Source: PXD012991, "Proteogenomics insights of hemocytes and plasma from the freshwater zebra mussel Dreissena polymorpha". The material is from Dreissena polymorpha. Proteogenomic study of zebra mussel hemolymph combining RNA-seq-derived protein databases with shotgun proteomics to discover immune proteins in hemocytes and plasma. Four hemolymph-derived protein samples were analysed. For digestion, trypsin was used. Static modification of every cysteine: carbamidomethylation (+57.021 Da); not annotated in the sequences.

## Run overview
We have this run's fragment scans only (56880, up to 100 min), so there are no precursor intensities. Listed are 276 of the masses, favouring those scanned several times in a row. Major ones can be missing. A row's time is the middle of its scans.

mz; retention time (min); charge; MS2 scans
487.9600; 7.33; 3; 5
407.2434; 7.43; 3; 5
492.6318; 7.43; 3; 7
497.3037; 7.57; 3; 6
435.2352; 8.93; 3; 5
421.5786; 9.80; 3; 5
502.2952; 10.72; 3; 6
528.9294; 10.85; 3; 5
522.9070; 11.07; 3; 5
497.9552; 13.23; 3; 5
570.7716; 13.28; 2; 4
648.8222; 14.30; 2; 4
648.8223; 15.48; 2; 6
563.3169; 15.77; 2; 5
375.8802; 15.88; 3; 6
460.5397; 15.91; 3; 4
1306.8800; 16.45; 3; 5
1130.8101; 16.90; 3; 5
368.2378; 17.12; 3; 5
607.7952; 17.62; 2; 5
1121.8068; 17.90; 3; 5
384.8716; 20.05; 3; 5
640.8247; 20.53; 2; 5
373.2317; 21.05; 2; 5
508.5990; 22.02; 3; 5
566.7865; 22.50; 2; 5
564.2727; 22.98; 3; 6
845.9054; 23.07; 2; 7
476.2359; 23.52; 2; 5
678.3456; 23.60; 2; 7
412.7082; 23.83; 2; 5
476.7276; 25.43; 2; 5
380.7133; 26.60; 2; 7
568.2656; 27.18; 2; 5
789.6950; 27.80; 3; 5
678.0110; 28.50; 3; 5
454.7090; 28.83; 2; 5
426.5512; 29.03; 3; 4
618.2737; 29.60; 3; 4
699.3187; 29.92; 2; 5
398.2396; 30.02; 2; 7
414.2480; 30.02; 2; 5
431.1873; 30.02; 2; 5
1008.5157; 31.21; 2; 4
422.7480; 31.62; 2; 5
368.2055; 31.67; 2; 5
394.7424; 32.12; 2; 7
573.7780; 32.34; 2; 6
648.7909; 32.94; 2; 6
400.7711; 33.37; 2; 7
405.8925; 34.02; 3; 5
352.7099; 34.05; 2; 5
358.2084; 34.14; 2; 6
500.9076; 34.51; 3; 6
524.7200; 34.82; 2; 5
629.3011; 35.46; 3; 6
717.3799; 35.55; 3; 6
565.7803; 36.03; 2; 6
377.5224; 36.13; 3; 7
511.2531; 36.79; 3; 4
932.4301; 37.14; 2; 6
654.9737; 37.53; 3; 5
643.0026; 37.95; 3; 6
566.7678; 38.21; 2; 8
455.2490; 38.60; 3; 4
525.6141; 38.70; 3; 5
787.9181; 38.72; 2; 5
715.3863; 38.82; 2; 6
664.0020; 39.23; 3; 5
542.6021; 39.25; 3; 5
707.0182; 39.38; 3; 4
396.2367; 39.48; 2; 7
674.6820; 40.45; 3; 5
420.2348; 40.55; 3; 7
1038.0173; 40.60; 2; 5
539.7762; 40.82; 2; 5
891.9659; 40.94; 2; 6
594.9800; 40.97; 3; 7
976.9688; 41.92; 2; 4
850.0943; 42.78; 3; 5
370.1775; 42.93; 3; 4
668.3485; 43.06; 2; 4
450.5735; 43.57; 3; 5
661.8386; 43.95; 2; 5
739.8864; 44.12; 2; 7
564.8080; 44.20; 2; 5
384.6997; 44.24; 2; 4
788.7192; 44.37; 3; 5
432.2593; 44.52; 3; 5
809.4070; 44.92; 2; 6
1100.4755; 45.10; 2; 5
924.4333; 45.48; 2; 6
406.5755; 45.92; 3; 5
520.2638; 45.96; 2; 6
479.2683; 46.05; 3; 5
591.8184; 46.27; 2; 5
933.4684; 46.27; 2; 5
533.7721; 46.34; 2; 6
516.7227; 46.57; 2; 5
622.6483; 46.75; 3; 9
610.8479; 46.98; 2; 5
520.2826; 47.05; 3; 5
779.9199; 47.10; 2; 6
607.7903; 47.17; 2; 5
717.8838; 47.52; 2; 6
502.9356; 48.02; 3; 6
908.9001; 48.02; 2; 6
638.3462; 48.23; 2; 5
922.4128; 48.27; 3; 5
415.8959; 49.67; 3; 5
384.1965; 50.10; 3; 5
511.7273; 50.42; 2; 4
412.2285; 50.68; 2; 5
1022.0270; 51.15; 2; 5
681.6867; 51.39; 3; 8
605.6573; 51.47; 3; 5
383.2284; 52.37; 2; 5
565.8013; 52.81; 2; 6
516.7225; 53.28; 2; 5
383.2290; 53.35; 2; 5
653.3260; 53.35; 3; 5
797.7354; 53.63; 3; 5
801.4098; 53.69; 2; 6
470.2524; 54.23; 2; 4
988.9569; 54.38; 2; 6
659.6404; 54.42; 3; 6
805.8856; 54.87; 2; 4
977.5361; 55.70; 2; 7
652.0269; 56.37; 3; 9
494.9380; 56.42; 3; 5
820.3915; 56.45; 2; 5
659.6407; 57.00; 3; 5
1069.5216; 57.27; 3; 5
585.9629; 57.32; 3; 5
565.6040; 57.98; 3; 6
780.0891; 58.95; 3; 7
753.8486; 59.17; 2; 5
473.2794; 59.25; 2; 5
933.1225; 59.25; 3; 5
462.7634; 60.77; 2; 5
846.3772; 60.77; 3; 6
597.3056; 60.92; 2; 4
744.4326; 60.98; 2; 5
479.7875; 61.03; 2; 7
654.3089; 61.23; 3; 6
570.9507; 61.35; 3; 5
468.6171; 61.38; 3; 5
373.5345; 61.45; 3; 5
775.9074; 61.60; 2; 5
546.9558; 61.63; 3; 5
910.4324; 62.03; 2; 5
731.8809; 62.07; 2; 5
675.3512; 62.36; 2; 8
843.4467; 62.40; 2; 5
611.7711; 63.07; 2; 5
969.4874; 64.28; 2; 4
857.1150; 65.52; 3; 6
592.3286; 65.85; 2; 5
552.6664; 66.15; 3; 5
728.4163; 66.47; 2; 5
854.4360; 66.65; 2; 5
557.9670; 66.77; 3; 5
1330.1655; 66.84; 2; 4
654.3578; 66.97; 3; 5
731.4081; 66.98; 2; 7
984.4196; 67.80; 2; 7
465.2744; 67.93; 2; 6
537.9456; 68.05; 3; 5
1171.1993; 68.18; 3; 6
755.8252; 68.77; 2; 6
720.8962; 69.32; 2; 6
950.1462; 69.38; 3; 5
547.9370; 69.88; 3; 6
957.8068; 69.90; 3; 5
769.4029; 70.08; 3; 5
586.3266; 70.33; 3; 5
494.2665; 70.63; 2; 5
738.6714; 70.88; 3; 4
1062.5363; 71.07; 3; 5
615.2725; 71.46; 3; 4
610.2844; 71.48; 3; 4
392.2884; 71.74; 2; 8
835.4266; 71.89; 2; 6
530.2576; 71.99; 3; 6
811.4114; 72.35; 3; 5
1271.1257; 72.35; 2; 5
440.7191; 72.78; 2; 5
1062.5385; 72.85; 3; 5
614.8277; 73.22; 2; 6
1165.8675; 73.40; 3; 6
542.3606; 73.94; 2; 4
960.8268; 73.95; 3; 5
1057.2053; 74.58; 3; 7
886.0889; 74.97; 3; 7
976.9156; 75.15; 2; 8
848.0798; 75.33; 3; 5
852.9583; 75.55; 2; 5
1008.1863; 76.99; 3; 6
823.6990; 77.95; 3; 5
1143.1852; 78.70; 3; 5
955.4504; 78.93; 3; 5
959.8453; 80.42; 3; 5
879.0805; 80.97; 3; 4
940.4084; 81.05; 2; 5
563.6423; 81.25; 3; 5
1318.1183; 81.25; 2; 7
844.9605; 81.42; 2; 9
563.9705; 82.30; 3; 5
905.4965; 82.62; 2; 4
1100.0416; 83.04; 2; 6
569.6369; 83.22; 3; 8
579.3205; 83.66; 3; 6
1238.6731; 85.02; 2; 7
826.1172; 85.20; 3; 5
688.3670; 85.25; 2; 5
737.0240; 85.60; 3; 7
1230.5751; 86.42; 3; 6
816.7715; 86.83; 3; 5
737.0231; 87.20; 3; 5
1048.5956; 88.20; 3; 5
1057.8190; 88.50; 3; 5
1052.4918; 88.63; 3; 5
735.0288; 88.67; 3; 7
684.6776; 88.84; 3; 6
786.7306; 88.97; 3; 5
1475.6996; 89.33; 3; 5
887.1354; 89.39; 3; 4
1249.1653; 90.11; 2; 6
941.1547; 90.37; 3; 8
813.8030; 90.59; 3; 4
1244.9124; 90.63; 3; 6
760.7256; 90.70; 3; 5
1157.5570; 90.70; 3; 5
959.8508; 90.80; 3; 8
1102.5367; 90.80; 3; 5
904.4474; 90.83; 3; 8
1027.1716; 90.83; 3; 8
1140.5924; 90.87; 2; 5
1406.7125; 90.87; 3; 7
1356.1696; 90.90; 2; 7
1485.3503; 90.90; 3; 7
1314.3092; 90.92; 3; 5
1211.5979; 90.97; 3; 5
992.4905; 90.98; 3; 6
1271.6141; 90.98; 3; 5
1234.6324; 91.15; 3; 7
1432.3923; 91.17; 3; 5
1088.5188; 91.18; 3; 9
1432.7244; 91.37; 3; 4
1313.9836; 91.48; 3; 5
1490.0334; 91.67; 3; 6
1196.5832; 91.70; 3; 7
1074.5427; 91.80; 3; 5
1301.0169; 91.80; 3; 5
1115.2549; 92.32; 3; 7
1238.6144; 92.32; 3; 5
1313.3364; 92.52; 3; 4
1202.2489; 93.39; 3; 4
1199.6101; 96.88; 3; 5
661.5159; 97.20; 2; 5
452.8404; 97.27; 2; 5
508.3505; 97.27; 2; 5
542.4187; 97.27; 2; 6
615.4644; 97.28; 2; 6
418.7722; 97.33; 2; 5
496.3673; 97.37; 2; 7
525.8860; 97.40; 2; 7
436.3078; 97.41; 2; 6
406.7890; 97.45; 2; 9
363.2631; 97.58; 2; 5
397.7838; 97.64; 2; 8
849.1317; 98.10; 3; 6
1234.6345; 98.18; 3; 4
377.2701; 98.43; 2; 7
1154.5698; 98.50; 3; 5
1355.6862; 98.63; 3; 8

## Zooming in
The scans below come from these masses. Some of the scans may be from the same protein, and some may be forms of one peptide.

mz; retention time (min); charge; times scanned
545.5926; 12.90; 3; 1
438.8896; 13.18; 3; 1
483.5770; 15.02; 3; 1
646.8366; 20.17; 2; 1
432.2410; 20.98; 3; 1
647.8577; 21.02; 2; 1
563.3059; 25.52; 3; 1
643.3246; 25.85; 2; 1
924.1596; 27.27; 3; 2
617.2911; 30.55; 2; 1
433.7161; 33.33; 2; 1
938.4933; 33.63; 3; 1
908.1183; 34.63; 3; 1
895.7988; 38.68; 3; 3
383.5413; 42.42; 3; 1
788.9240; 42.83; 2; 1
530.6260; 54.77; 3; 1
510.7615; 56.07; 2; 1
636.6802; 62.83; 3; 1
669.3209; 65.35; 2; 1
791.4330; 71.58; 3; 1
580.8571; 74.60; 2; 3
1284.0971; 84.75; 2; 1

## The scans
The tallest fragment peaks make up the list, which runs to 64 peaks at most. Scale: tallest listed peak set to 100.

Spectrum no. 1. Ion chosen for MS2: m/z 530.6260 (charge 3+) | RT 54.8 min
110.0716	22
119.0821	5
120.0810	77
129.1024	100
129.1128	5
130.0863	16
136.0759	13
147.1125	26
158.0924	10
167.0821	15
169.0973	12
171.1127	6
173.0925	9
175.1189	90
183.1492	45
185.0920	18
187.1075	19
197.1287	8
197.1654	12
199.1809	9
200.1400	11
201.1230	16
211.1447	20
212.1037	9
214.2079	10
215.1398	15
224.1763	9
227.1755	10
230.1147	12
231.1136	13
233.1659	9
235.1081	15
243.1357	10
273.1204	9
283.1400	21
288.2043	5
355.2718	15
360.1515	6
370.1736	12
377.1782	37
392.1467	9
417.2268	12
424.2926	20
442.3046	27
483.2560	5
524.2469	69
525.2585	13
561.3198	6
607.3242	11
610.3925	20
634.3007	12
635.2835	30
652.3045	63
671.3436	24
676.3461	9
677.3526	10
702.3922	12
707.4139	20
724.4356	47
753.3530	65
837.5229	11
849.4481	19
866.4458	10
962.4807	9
Peak labels: 175.1189 -> y1; 377.1782 -> y3; 524.2469 -> y4; 652.3045 -> y5; 753.3530 -> y6; 355.2718 -> b3; 442.3046 -> b4; 610.3925 -> b6; 724.4356 -> b7; 837.5229 -> b8; 158.0924 -> y1-NH3; 273.1204 -> y2-NH3; 360.1515 -> y3-NH3; 634.3007 -> y5-H2O; 635.2835 -> y5-NH3; 224.1763 -> b2-H2O; 424.2926 -> b4-H2O; 707.4139 -> b7-NH3; 167.0821 -> int(SP-H2O); 169.0973 -> int(PA); 185.0920 -> int(SP); 197.1287 -> int(LT-H2O); 199.1809 -> int(LI-CO); 201.1230 -> int(IS); 212.1037 -> int(TQ-H2O); 215.1398 -> int(LT); 227.1755 -> int(LI); 230.1147 -> int(TQ); 235.1081 -> int(FS); 283.1400 -> int(PAN); 370.1736 -> int(SPAN); 120.0810 -> immonium F; 129.1128 -> immonium R
ID: KLISPANLTQFSDR
Estimated confidence: 0.99
Other candidates: none close
From: Arpin (DPMN_094803, A0A9D4R299)

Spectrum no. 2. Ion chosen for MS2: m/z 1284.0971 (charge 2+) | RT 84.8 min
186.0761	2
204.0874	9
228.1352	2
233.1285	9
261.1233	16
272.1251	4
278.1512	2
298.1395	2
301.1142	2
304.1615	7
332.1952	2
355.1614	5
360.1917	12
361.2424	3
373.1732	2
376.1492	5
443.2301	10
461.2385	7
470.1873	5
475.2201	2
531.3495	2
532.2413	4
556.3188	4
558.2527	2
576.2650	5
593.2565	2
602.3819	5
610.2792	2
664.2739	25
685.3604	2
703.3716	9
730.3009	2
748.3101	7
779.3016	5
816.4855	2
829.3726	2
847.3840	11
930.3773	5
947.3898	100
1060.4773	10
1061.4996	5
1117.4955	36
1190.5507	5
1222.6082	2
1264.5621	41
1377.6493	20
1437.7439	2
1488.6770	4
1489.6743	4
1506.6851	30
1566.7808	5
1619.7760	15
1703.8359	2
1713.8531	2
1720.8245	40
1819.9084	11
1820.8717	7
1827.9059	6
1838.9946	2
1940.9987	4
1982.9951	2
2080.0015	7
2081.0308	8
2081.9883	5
Peak labels: 304.1615 -> y2; 664.2739 -> y5; 779.3016 -> y6; 947.3898 -> y8; 1060.4773 -> y9; 1117.4955 -> y10; 1264.5621 -> y11; 1377.6493 -> y12; 1506.6851 -> y13; 1619.7760 -> y14; 1720.8245 -> y15; 1819.9084 -> y16; 2080.0015 -> y18; 272.1251 -> b3; 373.1732 -> b4; 748.3101 -> b7; 847.3840 -> b8; 1061.4996 -> b10; 1190.5507 -> b11; 930.3773 -> y8-NH3; 1488.6770 -> y13-H2O; 1489.6743 -> y13-NH3; 355.1614 -> b4-H2O; 470.1873 -> b5-H2O; 730.3009 -> b7-H2O; 829.3726 -> b8-H2O; 233.1285 -> int(PY-CO); 261.1233 -> int(PY); 360.1917 -> int(PYV); 376.1492 -> int(DPY); 461.2385 -> int(PYVT); 475.2201 -> int(DPYV); 703.3716 -> int(PYVTIE)
ID: GDVTDPYVTIEIFGIPADCAEER
Estimated confidence: 0.99
Other candidates: none close
From: Phosphoinositide phospholipase C (DPMN_018339, A0A9D4S916)

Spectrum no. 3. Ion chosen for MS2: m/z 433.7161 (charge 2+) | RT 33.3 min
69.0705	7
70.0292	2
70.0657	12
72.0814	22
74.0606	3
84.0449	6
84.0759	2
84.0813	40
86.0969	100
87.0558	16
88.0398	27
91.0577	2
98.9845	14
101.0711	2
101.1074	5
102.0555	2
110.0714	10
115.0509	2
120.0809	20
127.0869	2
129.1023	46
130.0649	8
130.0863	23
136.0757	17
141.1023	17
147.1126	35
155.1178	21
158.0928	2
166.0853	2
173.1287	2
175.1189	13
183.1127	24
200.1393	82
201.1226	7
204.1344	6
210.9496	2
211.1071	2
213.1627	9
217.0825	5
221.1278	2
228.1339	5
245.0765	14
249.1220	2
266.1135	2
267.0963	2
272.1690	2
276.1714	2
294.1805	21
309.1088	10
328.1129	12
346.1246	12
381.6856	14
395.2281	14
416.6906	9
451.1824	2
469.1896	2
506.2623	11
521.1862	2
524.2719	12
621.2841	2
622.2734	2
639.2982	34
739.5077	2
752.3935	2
Peak labels: 147.1126 -> y1; 294.1805 -> y2; 395.2281 -> y3; 524.2719 -> y4; 639.2982 -> y5; 228.1339 -> b2; 129.1023 -> y1-H2O; 130.0863 -> y1-NH3; 276.1714 -> y2-H2O; 506.2623 -> y4-H2O; 621.2841 -> y5-H2O; 622.2734 -> y5-NH3; 211.1071 -> b2-NH3; 87.0558 -> a1; 200.1393 -> a2; 217.0825 -> int(DE-CO); 221.1278 -> int(TF-CO); 245.0765 -> int(DE); 249.1220 -> int(TF); 328.1129 -> int(DET-H2O); 346.1246 -> int(DET); 74.0606 -> immonium T; 84.0449 -> immonium E-H2O; 84.0813 -> immonium K-NH3; 86.0969 -> immonium L/I; 88.0398 -> immonium D; 101.1074 -> immonium K; 102.0555 -> immonium E; 120.0809 -> immonium F
ID: NIDETFK
Estimated confidence: 0.99
Other candidates: none close
From: Phosphoinositide phospholipase C (DPMN_018339, A0A9D4S916)

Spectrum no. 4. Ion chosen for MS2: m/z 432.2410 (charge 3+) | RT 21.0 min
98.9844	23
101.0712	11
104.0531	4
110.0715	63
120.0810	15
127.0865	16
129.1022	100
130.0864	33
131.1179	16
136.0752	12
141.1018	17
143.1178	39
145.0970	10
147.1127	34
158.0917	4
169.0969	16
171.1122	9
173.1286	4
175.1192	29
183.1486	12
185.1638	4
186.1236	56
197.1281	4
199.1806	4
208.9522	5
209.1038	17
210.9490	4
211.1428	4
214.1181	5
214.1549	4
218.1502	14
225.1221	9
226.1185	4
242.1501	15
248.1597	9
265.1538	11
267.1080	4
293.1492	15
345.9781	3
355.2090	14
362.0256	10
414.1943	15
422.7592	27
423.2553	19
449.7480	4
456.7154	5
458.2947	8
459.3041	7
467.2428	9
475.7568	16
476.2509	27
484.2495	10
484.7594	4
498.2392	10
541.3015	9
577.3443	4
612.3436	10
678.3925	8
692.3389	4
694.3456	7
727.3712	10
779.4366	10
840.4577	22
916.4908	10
Peak labels: 147.1127 -> y1; 218.1502 -> y2; 355.2090 -> y3; 484.2495 -> y4; 612.3436 -> y5; 727.3712 -> y6; 840.4577 -> y7; 484.7594 -> y8^2+; 541.3015 -> y9^2+; 214.1181 -> b2; 129.1022 -> y1-H2O; 130.0864 -> y1-NH3; 475.7568 -> y8-H2O^2+; 476.2509 -> y8-NH3^2+; 186.1236 -> a2; 101.0712 -> immonium Q; 110.0715 -> immonium H
ID: NVIQLDKEHAK
Estimated confidence: 0.99
Other candidates: none close
From: IMD domain-containing protein (DPMN_177217, A0A9D4EBR3)

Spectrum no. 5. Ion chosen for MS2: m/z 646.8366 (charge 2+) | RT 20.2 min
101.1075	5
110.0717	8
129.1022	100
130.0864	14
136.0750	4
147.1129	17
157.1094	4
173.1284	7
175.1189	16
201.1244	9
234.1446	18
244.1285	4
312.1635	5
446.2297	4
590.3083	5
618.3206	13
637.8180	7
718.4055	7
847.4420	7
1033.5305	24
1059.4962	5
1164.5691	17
Peak labels: 147.1129 -> y1; 234.1446 -> y2; 590.3083 -> y5; 718.4055 -> y6; 847.4420 -> y7; 1033.5305 -> y8; 1164.5691 -> y9; 446.2297 -> b3; 129.1022 -> y1-H2O; 130.0864 -> y1-NH3; 101.1075 -> a1
ID: KMWEKENISK
Estimated confidence: 0.99
Other candidates: none close
From: Large ribosomal subunit protein eL14 (DPMN_171059, A0A9D4DZ23)

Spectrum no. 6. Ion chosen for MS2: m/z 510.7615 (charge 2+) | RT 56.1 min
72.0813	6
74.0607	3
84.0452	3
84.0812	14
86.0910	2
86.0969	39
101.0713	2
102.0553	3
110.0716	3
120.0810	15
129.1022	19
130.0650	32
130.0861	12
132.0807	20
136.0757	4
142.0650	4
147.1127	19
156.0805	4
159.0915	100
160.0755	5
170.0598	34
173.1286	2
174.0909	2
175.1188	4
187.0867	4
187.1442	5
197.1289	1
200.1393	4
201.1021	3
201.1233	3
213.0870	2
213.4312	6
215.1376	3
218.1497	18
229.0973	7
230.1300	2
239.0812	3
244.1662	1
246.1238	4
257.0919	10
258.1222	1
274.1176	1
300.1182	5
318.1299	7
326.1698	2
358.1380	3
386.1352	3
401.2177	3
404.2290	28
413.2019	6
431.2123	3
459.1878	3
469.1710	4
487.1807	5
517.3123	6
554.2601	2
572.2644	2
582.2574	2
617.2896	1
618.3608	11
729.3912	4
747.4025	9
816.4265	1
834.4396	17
Peak labels: 147.1127 -> y1; 218.1497 -> y2; 404.2290 -> y3; 517.3123 -> y4; 618.3608 -> y5; 747.4025 -> y6; 834.4396 -> y7; 274.1176 -> b2; 617.2896 -> b5; 129.1022 -> y1-H2O; 130.0861 -> y1-NH3; 200.1393 -> y2-H2O; 201.1233 -> y2-NH3; 729.3912 -> y6-H2O; 816.4265 -> y7-H2O; 246.1238 -> a2; 187.1442 -> int(TI-CO); 197.1289 -> int(TI-H2O); 215.1376 -> int(TI); 230.1300 -> int(WA-CO); 258.1222 -> int(WA); 300.1182 -> int(SET-H2O); 318.1299 -> int(SET); 401.2177 -> int(TIW); 431.2123 -> int(SETI); 74.0607 -> immonium T; 84.0452 -> immonium E-H2O; 84.0812 -> immonium K-NH3; 86.0969 -> immonium L/I; 102.0553 -> immonium E; 159.0915 -> immonium W
ID: WSETIWAK
Estimated confidence: 0.99
Other candidates: none close
From: Large ribosomal subunit protein eL14 (DPMN_171059, A0A9D4DZ23)

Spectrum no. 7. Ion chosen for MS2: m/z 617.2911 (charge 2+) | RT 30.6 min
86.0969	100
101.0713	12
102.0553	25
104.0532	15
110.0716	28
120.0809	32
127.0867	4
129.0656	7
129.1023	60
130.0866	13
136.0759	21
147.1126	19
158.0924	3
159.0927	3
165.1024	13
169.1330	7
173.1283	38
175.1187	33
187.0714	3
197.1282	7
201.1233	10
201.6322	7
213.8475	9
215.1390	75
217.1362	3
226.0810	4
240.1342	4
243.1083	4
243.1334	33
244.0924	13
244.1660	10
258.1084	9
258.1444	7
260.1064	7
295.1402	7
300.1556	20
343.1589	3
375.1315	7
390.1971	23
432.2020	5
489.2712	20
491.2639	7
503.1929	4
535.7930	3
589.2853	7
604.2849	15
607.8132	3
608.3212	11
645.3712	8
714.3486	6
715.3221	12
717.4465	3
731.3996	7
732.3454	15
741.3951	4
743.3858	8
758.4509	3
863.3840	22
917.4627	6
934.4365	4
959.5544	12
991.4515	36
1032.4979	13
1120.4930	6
Peak labels: 147.1126 -> y1; 390.1971 -> y3; 489.2712 -> y4; 604.2849 -> y5; 732.3454 -> y6; 863.3840 -> y7; 432.2020 -> y7^2+; 934.4365 -> y8; 991.4515 -> y9; 1120.4930 -> y10; 243.1334 -> b2; 300.1556 -> b3; 129.1023 -> y1-H2O; 130.0866 -> y1-NH3; 258.1444 -> y2-H2O; 714.3486 -> y6-H2O; 715.3221 -> y6-NH3; 215.1390 -> a2; 129.0656 -> int(GA); 187.0714 -> int(EG); 244.0924 -> int(QD); 258.1084 -> int(EGA); 260.1064 -> int(MQ); 343.1589 -> int(QDV); 375.1315 -> int(MQD); 86.0969 -> immonium L/I; 101.0713 -> immonium Q; 102.0553 -> immonium E; 104.0532 -> immonium M
ID: LEGAMQDVNEK
Estimated confidence: 0.99
Other candidates: none close
From: IMD domain-containing protein (DPMN_177217, A0A9D4EBR3)

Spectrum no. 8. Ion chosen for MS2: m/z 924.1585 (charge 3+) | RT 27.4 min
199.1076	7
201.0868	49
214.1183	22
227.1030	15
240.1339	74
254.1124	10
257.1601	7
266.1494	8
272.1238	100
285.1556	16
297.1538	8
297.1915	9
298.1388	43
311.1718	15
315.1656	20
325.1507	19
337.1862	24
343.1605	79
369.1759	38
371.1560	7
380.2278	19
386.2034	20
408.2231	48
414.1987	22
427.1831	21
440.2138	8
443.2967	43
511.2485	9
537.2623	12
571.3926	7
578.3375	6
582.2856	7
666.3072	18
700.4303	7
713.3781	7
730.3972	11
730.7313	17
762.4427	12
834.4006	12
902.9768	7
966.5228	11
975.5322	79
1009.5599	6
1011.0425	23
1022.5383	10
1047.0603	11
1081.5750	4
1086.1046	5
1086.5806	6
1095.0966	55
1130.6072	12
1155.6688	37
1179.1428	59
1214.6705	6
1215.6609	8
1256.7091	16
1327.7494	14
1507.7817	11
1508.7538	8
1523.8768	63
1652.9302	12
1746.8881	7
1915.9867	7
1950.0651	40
Peak labels: 443.2967 -> y4; 571.3926 -> y5; 700.4303 -> y6; 1155.6688 -> y10; 578.3375 -> y10^2+; 1256.7091 -> y11; 1327.7494 -> y12; 1523.8768 -> y14; 762.4427 -> y14^2+; 1652.9302 -> y15; 1950.0651 -> y18; 975.5322 -> y18^2+; 1011.0425 -> y19^2+; 1095.0966 -> y21^2+; 1130.6072 -> y22^2+; 1179.1428 -> y23^2+; 1214.6705 -> y24^2+; 201.0868 -> b2; 272.1238 -> b3; 343.1605 -> b4; 414.1987 -> b5; 511.2485 -> b6; 582.2856 -> b7; 966.5228 -> y18-H2O^2+; 1086.1046 -> y21-H2O^2+; 1086.5806 -> y21-NH3^2+; 254.1124 -> b3-H2O; 325.1507 -> b4-H2O; 315.1656 -> a4; 386.2034 -> a5; 199.1076 -> int(TP); 214.1183 -> int(AAA); 227.1030 -> int(EP); 240.1339 -> int(AAP); 266.1494 -> int(PAP); 297.1915 -> int(KPA); 298.1388 -> int(PAE); 311.1718 -> int(AAAP); 337.1862 -> int(APAP); 369.1759 -> int(APAE); 408.2231 -> int(PAPAA); 427.1831 -> int(PAEE); 537.2623 -> int(PAAPAE); 713.3781 -> int(PTKEEK)
ID: AEAAAPAPAAPAEEPVATPTKEEKPAKK
Estimated confidence: 0.99
Other candidates: none close
From: Uncharacterized protein (DPMN_145072, A0A9D4J0V8)

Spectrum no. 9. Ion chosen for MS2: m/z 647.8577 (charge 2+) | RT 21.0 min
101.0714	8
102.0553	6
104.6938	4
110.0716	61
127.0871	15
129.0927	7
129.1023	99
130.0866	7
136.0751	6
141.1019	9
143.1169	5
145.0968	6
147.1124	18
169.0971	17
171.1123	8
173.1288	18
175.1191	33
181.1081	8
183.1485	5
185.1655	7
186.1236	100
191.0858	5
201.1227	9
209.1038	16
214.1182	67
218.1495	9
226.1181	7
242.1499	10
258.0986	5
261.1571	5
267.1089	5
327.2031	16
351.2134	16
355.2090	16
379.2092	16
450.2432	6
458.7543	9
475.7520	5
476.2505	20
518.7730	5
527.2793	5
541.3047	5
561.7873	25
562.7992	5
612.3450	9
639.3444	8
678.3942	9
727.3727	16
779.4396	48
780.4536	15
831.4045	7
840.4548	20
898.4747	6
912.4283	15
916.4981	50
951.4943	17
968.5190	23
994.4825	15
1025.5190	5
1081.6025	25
The same neutral mass as scan 4, in a different charge state and at about the same time. Recurring here: that scan's b2, y1, y2, y3, y5, y6, y7 and y9^2+.
Peak labels: 147.1124 -> y1; 218.1495 -> y2; 355.2090 -> y3; 612.3450 -> y5; 727.3727 -> y6; 840.4548 -> y7; 968.5190 -> y8; 1081.6025 -> y9; 541.3047 -> y9^2+; 214.1182 -> b2; 327.2031 -> b3; 129.1023 -> y1-H2O; 130.0866 -> y1-NH3; 201.1227 -> y2-NH3; 951.4943 -> y8-NH3; 475.7520 -> y8-H2O^2+; 476.2505 -> y8-NH3^2+; 186.1236 -> a2; 639.3444 -> precursor-NH3^2+; 181.1081 -> int(HA-CO); 209.1038 -> int(HA); 242.1499 -> int(IQ); 267.1089 -> int(EH); 101.0714 -> immonium Q; 102.0553 -> immonium E; 110.0716 -> immonium H
ID: NVIQLDKEHAK
Estimated confidence: 0.99
Other candidates: none close
From: IMD domain-containing protein (DPMN_177217, A0A9D4EBR3)

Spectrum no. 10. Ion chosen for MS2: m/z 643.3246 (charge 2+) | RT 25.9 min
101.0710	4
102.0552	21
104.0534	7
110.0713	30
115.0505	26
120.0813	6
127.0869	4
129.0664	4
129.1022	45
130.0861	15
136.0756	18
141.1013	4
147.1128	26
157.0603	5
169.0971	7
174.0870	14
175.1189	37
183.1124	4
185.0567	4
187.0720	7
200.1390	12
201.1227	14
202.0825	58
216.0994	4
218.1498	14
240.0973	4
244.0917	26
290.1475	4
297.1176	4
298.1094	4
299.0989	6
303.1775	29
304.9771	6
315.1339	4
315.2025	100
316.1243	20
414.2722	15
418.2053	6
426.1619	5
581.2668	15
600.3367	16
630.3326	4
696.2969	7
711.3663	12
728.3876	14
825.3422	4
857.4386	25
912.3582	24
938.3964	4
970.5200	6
Peak labels: 147.1128 -> y1; 218.1498 -> y2; 315.2025 -> y3; 414.2722 -> y4; 600.3367 -> y6; 728.3876 -> y7; 857.4386 -> y8; 970.5200 -> y9; 202.0825 -> b2; 316.1243 -> b3; 129.1022 -> y1-H2O; 130.0861 -> y1-NH3; 200.1390 -> y2-H2O; 201.1227 -> y2-NH3; 711.3663 -> y7-NH3; 185.0567 -> b2-NH3; 298.1094 -> b3-H2O; 299.0989 -> b3-NH3; 174.0870 -> a2; 141.1013 -> int(PA-CO); 169.0971 -> int(PA); 187.0720 -> int(GE); 101.0710 -> immonium Q; 102.0552 -> immonium E
ID: NSNIEQGEVPAK
Estimated confidence: 0.99
Other candidates: none close
From: WW domain-containing protein (DPMN_014316, A0A9D4N961)

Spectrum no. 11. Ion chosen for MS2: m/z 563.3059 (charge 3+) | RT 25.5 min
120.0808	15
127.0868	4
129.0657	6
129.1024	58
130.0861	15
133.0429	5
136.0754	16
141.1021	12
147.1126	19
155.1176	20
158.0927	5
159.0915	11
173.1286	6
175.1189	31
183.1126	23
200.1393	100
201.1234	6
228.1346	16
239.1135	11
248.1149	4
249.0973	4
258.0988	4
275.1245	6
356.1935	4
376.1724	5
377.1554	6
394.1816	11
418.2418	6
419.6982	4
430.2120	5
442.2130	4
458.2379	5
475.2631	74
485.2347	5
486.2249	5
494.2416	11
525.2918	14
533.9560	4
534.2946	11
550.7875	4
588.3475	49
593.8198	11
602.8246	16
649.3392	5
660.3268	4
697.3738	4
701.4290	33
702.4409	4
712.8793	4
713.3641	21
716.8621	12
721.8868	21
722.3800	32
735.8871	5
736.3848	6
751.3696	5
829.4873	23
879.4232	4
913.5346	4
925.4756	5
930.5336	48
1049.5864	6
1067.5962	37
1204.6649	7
Peak labels: 175.1189 -> y1; 418.2418 -> y4; 475.2631 -> y5; 588.3475 -> y6; 701.4290 -> y7; 829.4873 -> y8; 930.5336 -> y9; 1067.5962 -> y10; 1204.6649 -> y11; 602.8246 -> y11^2+; 228.1346 -> b2; 356.1935 -> b3; 430.2120 -> b7^2+; 494.2416 -> b8^2+; 550.7875 -> b9^2+; 158.0927 -> y1-NH3; 458.2379 -> y5-NH3; 1049.5864 -> y10-H2O; 525.2918 -> y10-H2O^2+; 593.8198 -> y11-H2O^2+; 721.8868 -> y13-H2O^2+; 722.3800 -> y13-NH3^2+; 485.2347 -> b8-H2O^2+; 200.1393 -> a2; 239.1135 -> int(HT); 275.1245 -> int(HH); 376.1724 -> int(HHT); 394.1816 -> int(QQH)
ID: NIQQHHTQLLGSGVR
Estimated confidence: 0.99
Other candidates: none close
From: IMD domain-containing protein (DPMN_177217, A0A9D4EBR3)

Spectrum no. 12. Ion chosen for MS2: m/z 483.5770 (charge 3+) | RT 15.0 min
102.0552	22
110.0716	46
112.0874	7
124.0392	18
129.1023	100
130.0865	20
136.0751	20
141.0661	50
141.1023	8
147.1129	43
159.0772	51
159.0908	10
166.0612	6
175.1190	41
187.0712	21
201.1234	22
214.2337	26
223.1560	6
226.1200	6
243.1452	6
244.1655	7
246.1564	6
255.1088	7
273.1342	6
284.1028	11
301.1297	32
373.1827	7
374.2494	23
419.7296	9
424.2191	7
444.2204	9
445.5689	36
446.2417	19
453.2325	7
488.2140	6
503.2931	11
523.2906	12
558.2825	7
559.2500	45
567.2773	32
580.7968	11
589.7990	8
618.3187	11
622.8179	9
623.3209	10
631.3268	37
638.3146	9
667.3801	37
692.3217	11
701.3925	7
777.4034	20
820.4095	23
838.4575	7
Peak labels: 147.1129 -> y1; 374.2494 -> y3; 503.2931 -> y4; 618.3187 -> y5; 523.2906 -> y9^2+; 631.3268 -> y11^2+; 187.0712 -> b2; 559.2500 -> b5; 129.1023 -> y1-H2O; 130.0865 -> y1-NH3; 243.1452 -> y4-H2O^2+; 622.8179 -> y11-NH3^2+; 159.0772 -> a2; 373.1827 -> int(TDR); 102.0552 -> immonium E; 112.0874 -> immonium R-NH3; 623.3209 -> y11-NH3^2+ isotope
ID: GETDRLGTDEARK picked at isotope +1
Estimated confidence: 0.99
Other candidates: none close
From: Arpin (DPMN_094803, A0A9D4R299)

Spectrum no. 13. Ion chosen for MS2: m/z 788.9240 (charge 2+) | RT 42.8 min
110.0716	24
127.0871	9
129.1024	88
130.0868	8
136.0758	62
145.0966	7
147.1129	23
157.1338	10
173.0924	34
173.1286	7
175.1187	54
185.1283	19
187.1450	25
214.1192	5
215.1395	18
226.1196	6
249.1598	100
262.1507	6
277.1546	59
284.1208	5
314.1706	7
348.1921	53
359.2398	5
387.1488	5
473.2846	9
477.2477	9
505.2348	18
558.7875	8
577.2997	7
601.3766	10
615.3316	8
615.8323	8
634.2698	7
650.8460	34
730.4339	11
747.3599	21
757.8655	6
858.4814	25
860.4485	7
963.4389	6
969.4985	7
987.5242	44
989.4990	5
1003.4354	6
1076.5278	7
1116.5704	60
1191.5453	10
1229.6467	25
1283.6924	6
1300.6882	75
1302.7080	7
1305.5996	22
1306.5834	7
Peak labels: 175.1187 -> y1; 359.2398 -> y3; 473.2846 -> y4; 601.3766 -> y5; 730.4339 -> y6; 858.4814 -> y7; 987.5242 -> y8; 1116.5704 -> y9; 558.7875 -> y9^2+; 1229.6467 -> y10; 615.3316 -> y10^2+; 1300.6882 -> y11; 650.8460 -> y11^2+; 277.1546 -> b2; 348.1921 -> b3; 969.4985 -> y8-H2O; 249.1598 -> a2; 157.1338 -> int(IA-CO); 185.1283 -> int(IA); 314.1706 -> int(ALE); 387.1488 -> int(EEQ); 136.0758 -> immonium Y; 615.8323 -> y10^2+ isotope
ID: YIALEEQEKNALR
Estimated confidence: 0.99
Other candidates: none close
From: IMD domain-containing protein (DPMN_177217, A0A9D4EBR3)

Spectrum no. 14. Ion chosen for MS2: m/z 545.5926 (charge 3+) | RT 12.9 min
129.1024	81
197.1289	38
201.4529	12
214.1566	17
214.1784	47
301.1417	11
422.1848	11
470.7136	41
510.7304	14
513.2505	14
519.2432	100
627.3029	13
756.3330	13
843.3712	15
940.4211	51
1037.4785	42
Peak labels: 513.2505 -> y4; 627.3029 -> y5; 756.3330 -> y6; 843.3712 -> y7; 422.1848 -> y7^2+; 940.4211 -> y8; 470.7136 -> y8^2+; 1037.4785 -> y9; 519.2432 -> y9^2+; 510.7304 -> y9-NH3^2+; 214.1566 -> a2
ID: QLNNQPPSENHSNR
Estimated confidence: 0.90
Other candidates: none close
From: IMD domain-containing protein (DPMN_177217, A0A9D4EBR3)

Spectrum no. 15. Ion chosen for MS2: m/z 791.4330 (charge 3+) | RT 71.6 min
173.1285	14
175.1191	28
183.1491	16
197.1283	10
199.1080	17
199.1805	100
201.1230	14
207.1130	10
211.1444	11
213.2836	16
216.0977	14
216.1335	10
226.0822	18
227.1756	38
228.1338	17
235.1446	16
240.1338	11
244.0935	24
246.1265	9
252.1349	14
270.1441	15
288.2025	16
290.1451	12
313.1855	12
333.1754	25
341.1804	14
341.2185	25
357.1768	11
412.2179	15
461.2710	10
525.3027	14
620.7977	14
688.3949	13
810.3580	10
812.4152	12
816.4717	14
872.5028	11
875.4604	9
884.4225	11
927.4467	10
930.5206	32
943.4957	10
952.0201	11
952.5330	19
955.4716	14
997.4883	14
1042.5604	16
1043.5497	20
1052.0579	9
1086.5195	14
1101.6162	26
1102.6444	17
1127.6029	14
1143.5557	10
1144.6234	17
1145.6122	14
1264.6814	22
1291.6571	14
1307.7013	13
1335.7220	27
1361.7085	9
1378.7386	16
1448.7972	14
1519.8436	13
Peak labels: -
ID: unknown

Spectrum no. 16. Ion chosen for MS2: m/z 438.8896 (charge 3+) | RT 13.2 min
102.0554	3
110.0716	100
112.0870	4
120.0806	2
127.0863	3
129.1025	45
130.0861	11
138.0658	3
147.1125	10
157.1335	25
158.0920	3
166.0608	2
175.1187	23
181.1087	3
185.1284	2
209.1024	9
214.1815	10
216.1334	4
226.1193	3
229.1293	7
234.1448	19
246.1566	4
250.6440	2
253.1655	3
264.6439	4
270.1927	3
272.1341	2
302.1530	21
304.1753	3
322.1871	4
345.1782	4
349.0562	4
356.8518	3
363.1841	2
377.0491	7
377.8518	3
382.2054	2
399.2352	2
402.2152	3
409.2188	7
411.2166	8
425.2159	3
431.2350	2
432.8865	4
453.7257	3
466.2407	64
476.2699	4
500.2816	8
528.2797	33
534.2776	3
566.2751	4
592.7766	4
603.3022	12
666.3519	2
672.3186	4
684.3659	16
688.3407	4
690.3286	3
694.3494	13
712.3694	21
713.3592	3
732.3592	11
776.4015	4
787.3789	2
Peak labels: 175.1187 -> y1; 246.1566 -> y2; 409.2188 -> y3; 466.2407 -> y4; 603.3022 -> y5; 302.1530 -> y5^2+; 690.3286 -> y6; 787.3789 -> y7; 270.1927 -> b2; 399.2352 -> b3; 528.2797 -> b4; 264.6439 -> b4^2+; 712.3694 -> b6; 425.2159 -> b7^2+; 453.7257 -> b8^2+; 158.0920 -> y1-NH3; 229.1293 -> y2-NH3; 672.3186 -> y6-H2O; 592.7766 -> y10-NH3^2+; 253.1655 -> b2-NH3; 127.0863 -> b2-NH3^2+; 382.2054 -> b3-NH3; 694.3494 -> b6-H2O; 500.2816 -> a4; 684.3659 -> a6; 432.8865 -> precursor-H2O^3+; 102.0554 -> immonium E; 110.0716 -> immonium H; 112.0870 -> immonium R-NH3
ID: IREEPSHGYAR
Estimated confidence: 0.99
Other candidates: none close
From: WW domain-containing protein (DPMN_014316, A0A9D4N961)

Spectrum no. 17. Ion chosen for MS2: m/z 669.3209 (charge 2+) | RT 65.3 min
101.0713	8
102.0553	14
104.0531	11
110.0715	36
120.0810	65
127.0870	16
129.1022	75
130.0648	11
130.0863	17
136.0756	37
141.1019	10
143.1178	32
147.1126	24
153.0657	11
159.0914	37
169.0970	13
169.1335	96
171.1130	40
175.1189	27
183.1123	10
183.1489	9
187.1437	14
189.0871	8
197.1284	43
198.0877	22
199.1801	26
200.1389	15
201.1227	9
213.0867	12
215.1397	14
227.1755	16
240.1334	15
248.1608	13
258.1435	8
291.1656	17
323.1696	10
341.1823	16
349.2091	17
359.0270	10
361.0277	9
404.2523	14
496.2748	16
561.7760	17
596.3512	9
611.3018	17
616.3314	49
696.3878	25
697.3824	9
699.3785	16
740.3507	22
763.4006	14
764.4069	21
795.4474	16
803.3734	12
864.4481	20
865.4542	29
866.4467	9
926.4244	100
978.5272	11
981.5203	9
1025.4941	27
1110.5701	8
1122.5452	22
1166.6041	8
Peak labels: 147.1126 -> y1; 248.1608 -> y2; 349.2091 -> y3; 496.2748 -> y4; 611.3018 -> y5; 740.3507 -> y6; 926.4244 -> y7; 1025.4941 -> y8; 1122.5452 -> y9; 561.7760 -> y9^2+; 129.1022 -> y1-H2O; 130.0863 -> y1-NH3; 198.0877 -> b3-H2O; 102.0553 -> immonium E; 120.0810 -> immonium F; 159.0914 -> immonium W
ID: GSAPVWEDFTTK
Estimated confidence: 0.99
Other candidates: none close
From: IMD domain-containing protein (DPMN_177217, A0A9D4EBR3)
Looks chimeric with: VASTITFPDISGK [z=2] - 171.1130 -> b2; 258.1435 -> b3; 291.1656 -> y3; 404.2523 -> y4; 616.3314 -> y6; 763.4006 -> y7; 864.4481 -> y8

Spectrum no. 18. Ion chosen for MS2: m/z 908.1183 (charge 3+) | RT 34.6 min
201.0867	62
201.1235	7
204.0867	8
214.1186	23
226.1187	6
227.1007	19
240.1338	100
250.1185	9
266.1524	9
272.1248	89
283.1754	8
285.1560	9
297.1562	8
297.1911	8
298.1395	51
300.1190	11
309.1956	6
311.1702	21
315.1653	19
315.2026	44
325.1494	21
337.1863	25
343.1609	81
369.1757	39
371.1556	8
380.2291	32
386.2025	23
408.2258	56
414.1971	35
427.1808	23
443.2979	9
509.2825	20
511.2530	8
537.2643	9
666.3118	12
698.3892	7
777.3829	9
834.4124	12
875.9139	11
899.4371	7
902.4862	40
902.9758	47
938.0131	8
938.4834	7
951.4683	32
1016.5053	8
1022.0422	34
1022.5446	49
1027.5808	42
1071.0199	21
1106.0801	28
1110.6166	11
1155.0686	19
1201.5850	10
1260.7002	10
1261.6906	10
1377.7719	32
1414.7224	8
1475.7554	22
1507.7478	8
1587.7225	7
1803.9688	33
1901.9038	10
Against scan 8, the neutral mass is about 48.12 Da lighter. Shared peaks include that scan's b2, b3, b4, b5 and b6. Shifted by that mass, divided by the ion's charge: that scan's y14 to 1475.7554 (y13 here), y18 to 1901.9038 (y17 here), y18^2+ to 951.4683 (y17^2+ here), y21^2+ to 1071.0199 (y20^2+ here), y23^2+ to 1155.0686 (y22^2+ here).
Peak labels: 315.2026 -> y3; 443.2979 -> y4; 1027.5808 -> y9; 1475.7554 -> y13; 1901.9038 -> y17; 951.4683 -> y17^2+; 1071.0199 -> y20^2+; 1155.0686 -> y22^2+; 201.0867 -> b2; 272.1248 -> b3; 343.1609 -> b4; 414.1971 -> b5; 511.2530 -> b6; 201.1235 -> y2-NH3; 297.1911 -> y3-H2O; 1110.6166 -> y10-H3PO4; 1377.7719 -> y13-H3PO4; 1803.9688 -> y17-H3PO4; 902.4862 -> y17-H3PO4^2+; 938.0131 -> y18-H3PO4^2+; 1022.0422 -> y20-H3PO4^2+; 1106.0801 -> y22-H3PO4^2+; 325.1494 -> b4-H2O; 315.1653 -> a4; 386.2025 -> a5; 214.1186 -> int(AAA); 227.1007 -> int(EP); 240.1338 -> int(AAP); 298.1395 -> int(PAE); 311.1702 -> int(AAAP); 337.1863 -> int(APAP); 369.1757 -> int(APAE); 408.2258 -> int(PAPAA); 427.1808 -> int(PAEE); 537.2643 -> int(PAAPAE); 1022.5446 -> y20-H3PO4^2+ isotope
ID: AEAAAPAPAAPAEEPVAT(+79.97)PTKEEKPAK
Estimated confidence: 0.98
Other candidates: none close
From: Uncharacterized protein (DPMN_145072, A0A9D4J0V8)

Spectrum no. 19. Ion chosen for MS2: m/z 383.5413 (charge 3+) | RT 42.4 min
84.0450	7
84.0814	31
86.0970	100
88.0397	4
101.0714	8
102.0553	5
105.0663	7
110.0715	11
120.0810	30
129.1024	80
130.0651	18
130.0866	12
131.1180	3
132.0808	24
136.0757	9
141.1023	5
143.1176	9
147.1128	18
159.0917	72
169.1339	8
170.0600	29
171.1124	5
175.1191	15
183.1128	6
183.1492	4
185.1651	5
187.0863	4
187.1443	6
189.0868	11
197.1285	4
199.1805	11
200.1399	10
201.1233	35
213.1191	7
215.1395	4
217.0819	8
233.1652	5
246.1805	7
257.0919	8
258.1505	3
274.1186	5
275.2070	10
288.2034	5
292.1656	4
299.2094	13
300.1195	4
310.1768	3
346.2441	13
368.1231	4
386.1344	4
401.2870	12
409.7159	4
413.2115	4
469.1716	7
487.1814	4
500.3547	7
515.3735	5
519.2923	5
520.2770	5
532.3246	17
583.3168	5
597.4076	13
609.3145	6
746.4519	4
Compared with scan 6, this peptide measures about 128.09 Da heavier. The peaks in common include scan 6's b2 and y1. Shifted by that mass: that scan's y2 to 346.2441 (y3 here), y3 to 532.3246 (y4 here), y5 to 746.4519 (y6 here).
Peak labels: 147.1128 -> y1; 275.2070 -> y2; 346.2441 -> y3; 532.3246 -> y4; 746.4519 -> y6; 274.1186 -> b2; 129.1024 -> y1-H2O; 130.0866 -> y1-NH3; 258.1505 -> y4-NH3^2+; 84.0450 -> immonium E-H2O; 84.0814 -> immonium K-NH3; 86.0970 -> immonium L/I; 102.0553 -> immonium E; 159.0917 -> immonium W
ID: WSETIWAKK
Estimated confidence: 0.99
Other candidates: none close
From: Large ribosomal subunit protein eL14 (DPMN_171059, A0A9D4DZ23)

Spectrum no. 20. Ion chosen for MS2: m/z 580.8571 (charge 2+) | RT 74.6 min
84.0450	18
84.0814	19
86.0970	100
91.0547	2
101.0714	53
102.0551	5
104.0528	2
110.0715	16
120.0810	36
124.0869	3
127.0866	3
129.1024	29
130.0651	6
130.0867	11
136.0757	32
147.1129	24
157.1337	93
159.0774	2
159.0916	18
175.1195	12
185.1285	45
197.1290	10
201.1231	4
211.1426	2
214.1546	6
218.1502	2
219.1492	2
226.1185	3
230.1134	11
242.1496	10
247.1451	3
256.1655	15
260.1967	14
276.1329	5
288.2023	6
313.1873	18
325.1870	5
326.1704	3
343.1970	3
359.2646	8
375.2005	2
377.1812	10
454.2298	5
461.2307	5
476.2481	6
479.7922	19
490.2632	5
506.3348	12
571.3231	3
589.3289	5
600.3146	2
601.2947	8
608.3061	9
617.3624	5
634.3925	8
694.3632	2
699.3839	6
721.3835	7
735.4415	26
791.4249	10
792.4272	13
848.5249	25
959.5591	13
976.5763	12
Peak labels: 147.1129 -> y1; 260.1967 -> y2; 359.2646 -> y3; 506.3348 -> y4; 634.3925 -> y5; 735.4415 -> y6; 848.5249 -> y7; 976.5763 -> y8; 185.1285 -> b2; 313.1873 -> b3; 129.1024 -> y1-H2O; 130.0867 -> y1-NH3; 617.3624 -> y5-NH3; 959.5591 -> y8-NH3; 479.7922 -> y8-H2O^2+; 157.1337 -> a2; 214.1546 -> int(LQ-CO); 219.1492 -> int(FV-CO); 230.1134 -> int(TQ); 242.1496 -> int(LQ); 247.1451 -> int(FV); 276.1329 -> int(QF); 325.1870 -> int(QLT-H2O); 343.1970 -> int(QLT); 375.2005 -> int(QFV); 377.1812 -> int(TQF); 476.2481 -> int(TQFV); 490.2632 -> int(LTQF); 84.0450 -> immonium Q-NH3; 84.0814 -> immonium K-NH3; 86.0970 -> immonium L/I; 101.0714 -> immonium Q; 120.0810 -> immonium F
ID: ALQLTQFVLK
Estimated confidence: 0.99
Other candidates: none close
From: Large ribosomal subunit protein eL14 (DPMN_171059, A0A9D4DZ23)
Looks chimeric with: ALALAIFGGEAK [z=2] - 218.1502 -> y2; 256.1655 -> b3; 608.3061 -> y6; 721.3835 -> y7; 792.4272 -> y8

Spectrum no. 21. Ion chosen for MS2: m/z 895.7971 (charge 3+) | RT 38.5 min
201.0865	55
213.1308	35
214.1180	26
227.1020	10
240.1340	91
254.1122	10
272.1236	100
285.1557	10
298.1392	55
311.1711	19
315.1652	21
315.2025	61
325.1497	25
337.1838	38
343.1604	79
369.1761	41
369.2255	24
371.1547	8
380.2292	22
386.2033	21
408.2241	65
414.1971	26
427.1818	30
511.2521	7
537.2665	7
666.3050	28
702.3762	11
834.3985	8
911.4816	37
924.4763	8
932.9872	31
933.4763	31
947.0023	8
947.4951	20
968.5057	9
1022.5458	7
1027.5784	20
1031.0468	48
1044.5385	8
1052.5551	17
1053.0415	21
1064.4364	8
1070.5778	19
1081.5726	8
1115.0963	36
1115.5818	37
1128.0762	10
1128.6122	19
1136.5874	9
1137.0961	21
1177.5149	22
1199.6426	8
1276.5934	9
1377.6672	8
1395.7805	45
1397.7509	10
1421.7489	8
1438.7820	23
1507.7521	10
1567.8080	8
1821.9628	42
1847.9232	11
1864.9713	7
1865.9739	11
Peak labels: -
ID: not identified

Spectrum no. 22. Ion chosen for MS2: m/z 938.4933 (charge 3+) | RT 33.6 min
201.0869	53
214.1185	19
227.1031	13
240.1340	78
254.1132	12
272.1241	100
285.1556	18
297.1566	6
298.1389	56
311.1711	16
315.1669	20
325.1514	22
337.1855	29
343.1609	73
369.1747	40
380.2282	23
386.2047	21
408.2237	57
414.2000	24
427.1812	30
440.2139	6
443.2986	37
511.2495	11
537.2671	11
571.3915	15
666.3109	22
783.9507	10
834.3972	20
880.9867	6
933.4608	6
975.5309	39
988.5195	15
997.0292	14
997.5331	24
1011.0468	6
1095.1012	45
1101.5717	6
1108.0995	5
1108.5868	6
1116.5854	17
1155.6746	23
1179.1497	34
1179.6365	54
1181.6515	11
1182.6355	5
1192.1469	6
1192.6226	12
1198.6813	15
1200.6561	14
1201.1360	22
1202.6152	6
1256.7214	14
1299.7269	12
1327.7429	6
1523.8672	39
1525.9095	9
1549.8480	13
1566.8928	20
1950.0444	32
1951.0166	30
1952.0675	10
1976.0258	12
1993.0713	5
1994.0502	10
Peak labels: -
ID: none found

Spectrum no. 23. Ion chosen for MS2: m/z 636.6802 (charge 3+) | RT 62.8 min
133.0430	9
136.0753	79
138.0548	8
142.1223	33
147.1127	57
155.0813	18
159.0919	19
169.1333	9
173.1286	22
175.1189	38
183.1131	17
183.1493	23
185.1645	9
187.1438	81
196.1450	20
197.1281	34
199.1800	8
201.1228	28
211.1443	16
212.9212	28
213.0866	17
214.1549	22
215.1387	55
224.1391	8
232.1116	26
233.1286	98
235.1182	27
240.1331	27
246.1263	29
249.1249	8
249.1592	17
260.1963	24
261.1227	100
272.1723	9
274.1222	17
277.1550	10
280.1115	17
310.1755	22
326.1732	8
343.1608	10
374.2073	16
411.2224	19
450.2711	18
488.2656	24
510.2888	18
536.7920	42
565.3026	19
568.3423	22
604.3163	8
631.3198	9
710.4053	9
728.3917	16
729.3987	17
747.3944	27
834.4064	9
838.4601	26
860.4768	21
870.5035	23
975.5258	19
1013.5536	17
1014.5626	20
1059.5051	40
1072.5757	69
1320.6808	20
Peak labels: 147.1127 -> y1; 310.1755 -> y2; 411.2224 -> y3; 510.2888 -> y4; 710.4053 -> y6; 838.4601 -> y7; 975.5258 -> y8; 488.2656 -> y8^2+; 1072.5757 -> y9; 536.7920 -> y9^2+; 1320.6808 -> y11; 565.3026 -> y14^3+; 215.1387 -> b2; 197.1281 -> b2-H2O; 187.1438 -> a2; 374.2073 -> int(PYI); 136.0753 -> immonium Y
ID: ITPYITFPHQTVVTYK
Estimated confidence: 0.99
Other candidates: none close
From: Uncharacterized protein (DPMN_146289, A0A9D4F5M6)

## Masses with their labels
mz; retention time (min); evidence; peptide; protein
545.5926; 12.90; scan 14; QLNNQPPSENHSNR; IMD domain-containing protein (A0A9D4EBR3)
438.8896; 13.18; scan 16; IREEPSHGYAR; WW domain-containing protein (A0A9D4N961)
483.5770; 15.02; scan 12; GETDRLGTDEARK picked at isotope +1; Arpin (A0A9D4R299)
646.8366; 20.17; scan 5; KMWEKENISK; Large ribosomal subunit protein eL14 (A0A9D4DZ23)
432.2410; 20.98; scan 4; NVIQLDKEHAK; IMD domain-containing protein (A0A9D4EBR3)
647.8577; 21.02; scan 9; NVIQLDKEHAK; IMD domain-containing protein (A0A9D4EBR3)
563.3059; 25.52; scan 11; NIQQHHTQLLGSGVR; IMD domain-containing protein (A0A9D4EBR3)
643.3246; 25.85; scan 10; NSNIEQGEVPAK; WW domain-containing protein (A0A9D4N961)
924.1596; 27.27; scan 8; AEAAAPAPAAPAEEPVATPTKEEKPAKK; Uncharacterized protein (A0A9D4J0V8)
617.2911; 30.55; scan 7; LEGAMQDVNEK; IMD domain-containing protein (A0A9D4EBR3)
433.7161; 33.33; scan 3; NIDETFK; Phosphoinositide phospholipase C (A0A9D4S916)
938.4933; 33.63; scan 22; unlabelled; -
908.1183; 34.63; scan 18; AEAAAPAPAAPAEEPVAT(+79.97)PTKEEKPAK; Uncharacterized protein (A0A9D4J0V8)
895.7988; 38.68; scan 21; unlabelled; -
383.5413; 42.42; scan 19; WSETIWAKK; Large ribosomal subunit protein eL14 (A0A9D4DZ23)
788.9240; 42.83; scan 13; YIALEEQEKNALR; IMD domain-containing protein (A0A9D4EBR3)
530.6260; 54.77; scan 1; KLISPANLTQFSDR; Arpin (A0A9D4R299)
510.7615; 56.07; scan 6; WSETIWAK; Large ribosomal subunit protein eL14 (A0A9D4DZ23)
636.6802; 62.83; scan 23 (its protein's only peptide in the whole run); ITPYITFPHQTVVTYK; Uncharacterized protein (A0A9D4F5M6) (rests on one peptide)
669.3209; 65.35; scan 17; GSAPVWEDFTTK; IMD domain-containing protein (A0A9D4EBR3)
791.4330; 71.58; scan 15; unlabelled; -
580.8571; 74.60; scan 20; ALQLTQFVLK; Large ribosomal subunit protein eL14 (A0A9D4DZ23)
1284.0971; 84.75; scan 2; GDVTDPYVTIEIFGIPADCAEER; Phosphoinositide phospholipase C (A0A9D4S916)

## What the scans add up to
- Scans 1 and 12: 2 peptides of Arpin (DPMN_094803, A0A9D4R299). These scans cover residues 134-159 of its 249 residues.
- Scans 2 and 3: 2 peptides of Phosphoinositide phospholipase C (DPMN_018339, A0A9D4S916). These scans cover residues 683-705 and 822-828 of its 899 residues.
- Scans 4, 7, 9, 11, 13, 14 and 17: 6 peptides of IMD domain-containing protein (DPMN_177217, A0A9D4EBR3). These scans cover residues 1-12, 94-104, 138-161, 274-288 and 618-631 of its 886 residues.
- Scans 5, 6, 19 and 20: 4 peptides of Large ribosomal subunit protein eL14 (DPMN_171059, A0A9D4DZ23). These scans cover residues 55-64, 76-85 and 87-95 of its 141 residues.
- Scans 8 and 18: 2 peptides of Uncharacterized protein (DPMN_145072, A0A9D4J0V8). These scans cover residues 9-36 of its 63 residues.
- Scans 10 and 16: 2 peptides of WW domain-containing protein (DPMN_014316, A0A9D4N961). These scans cover residues 261-271 and 672-683 of its 813 residues.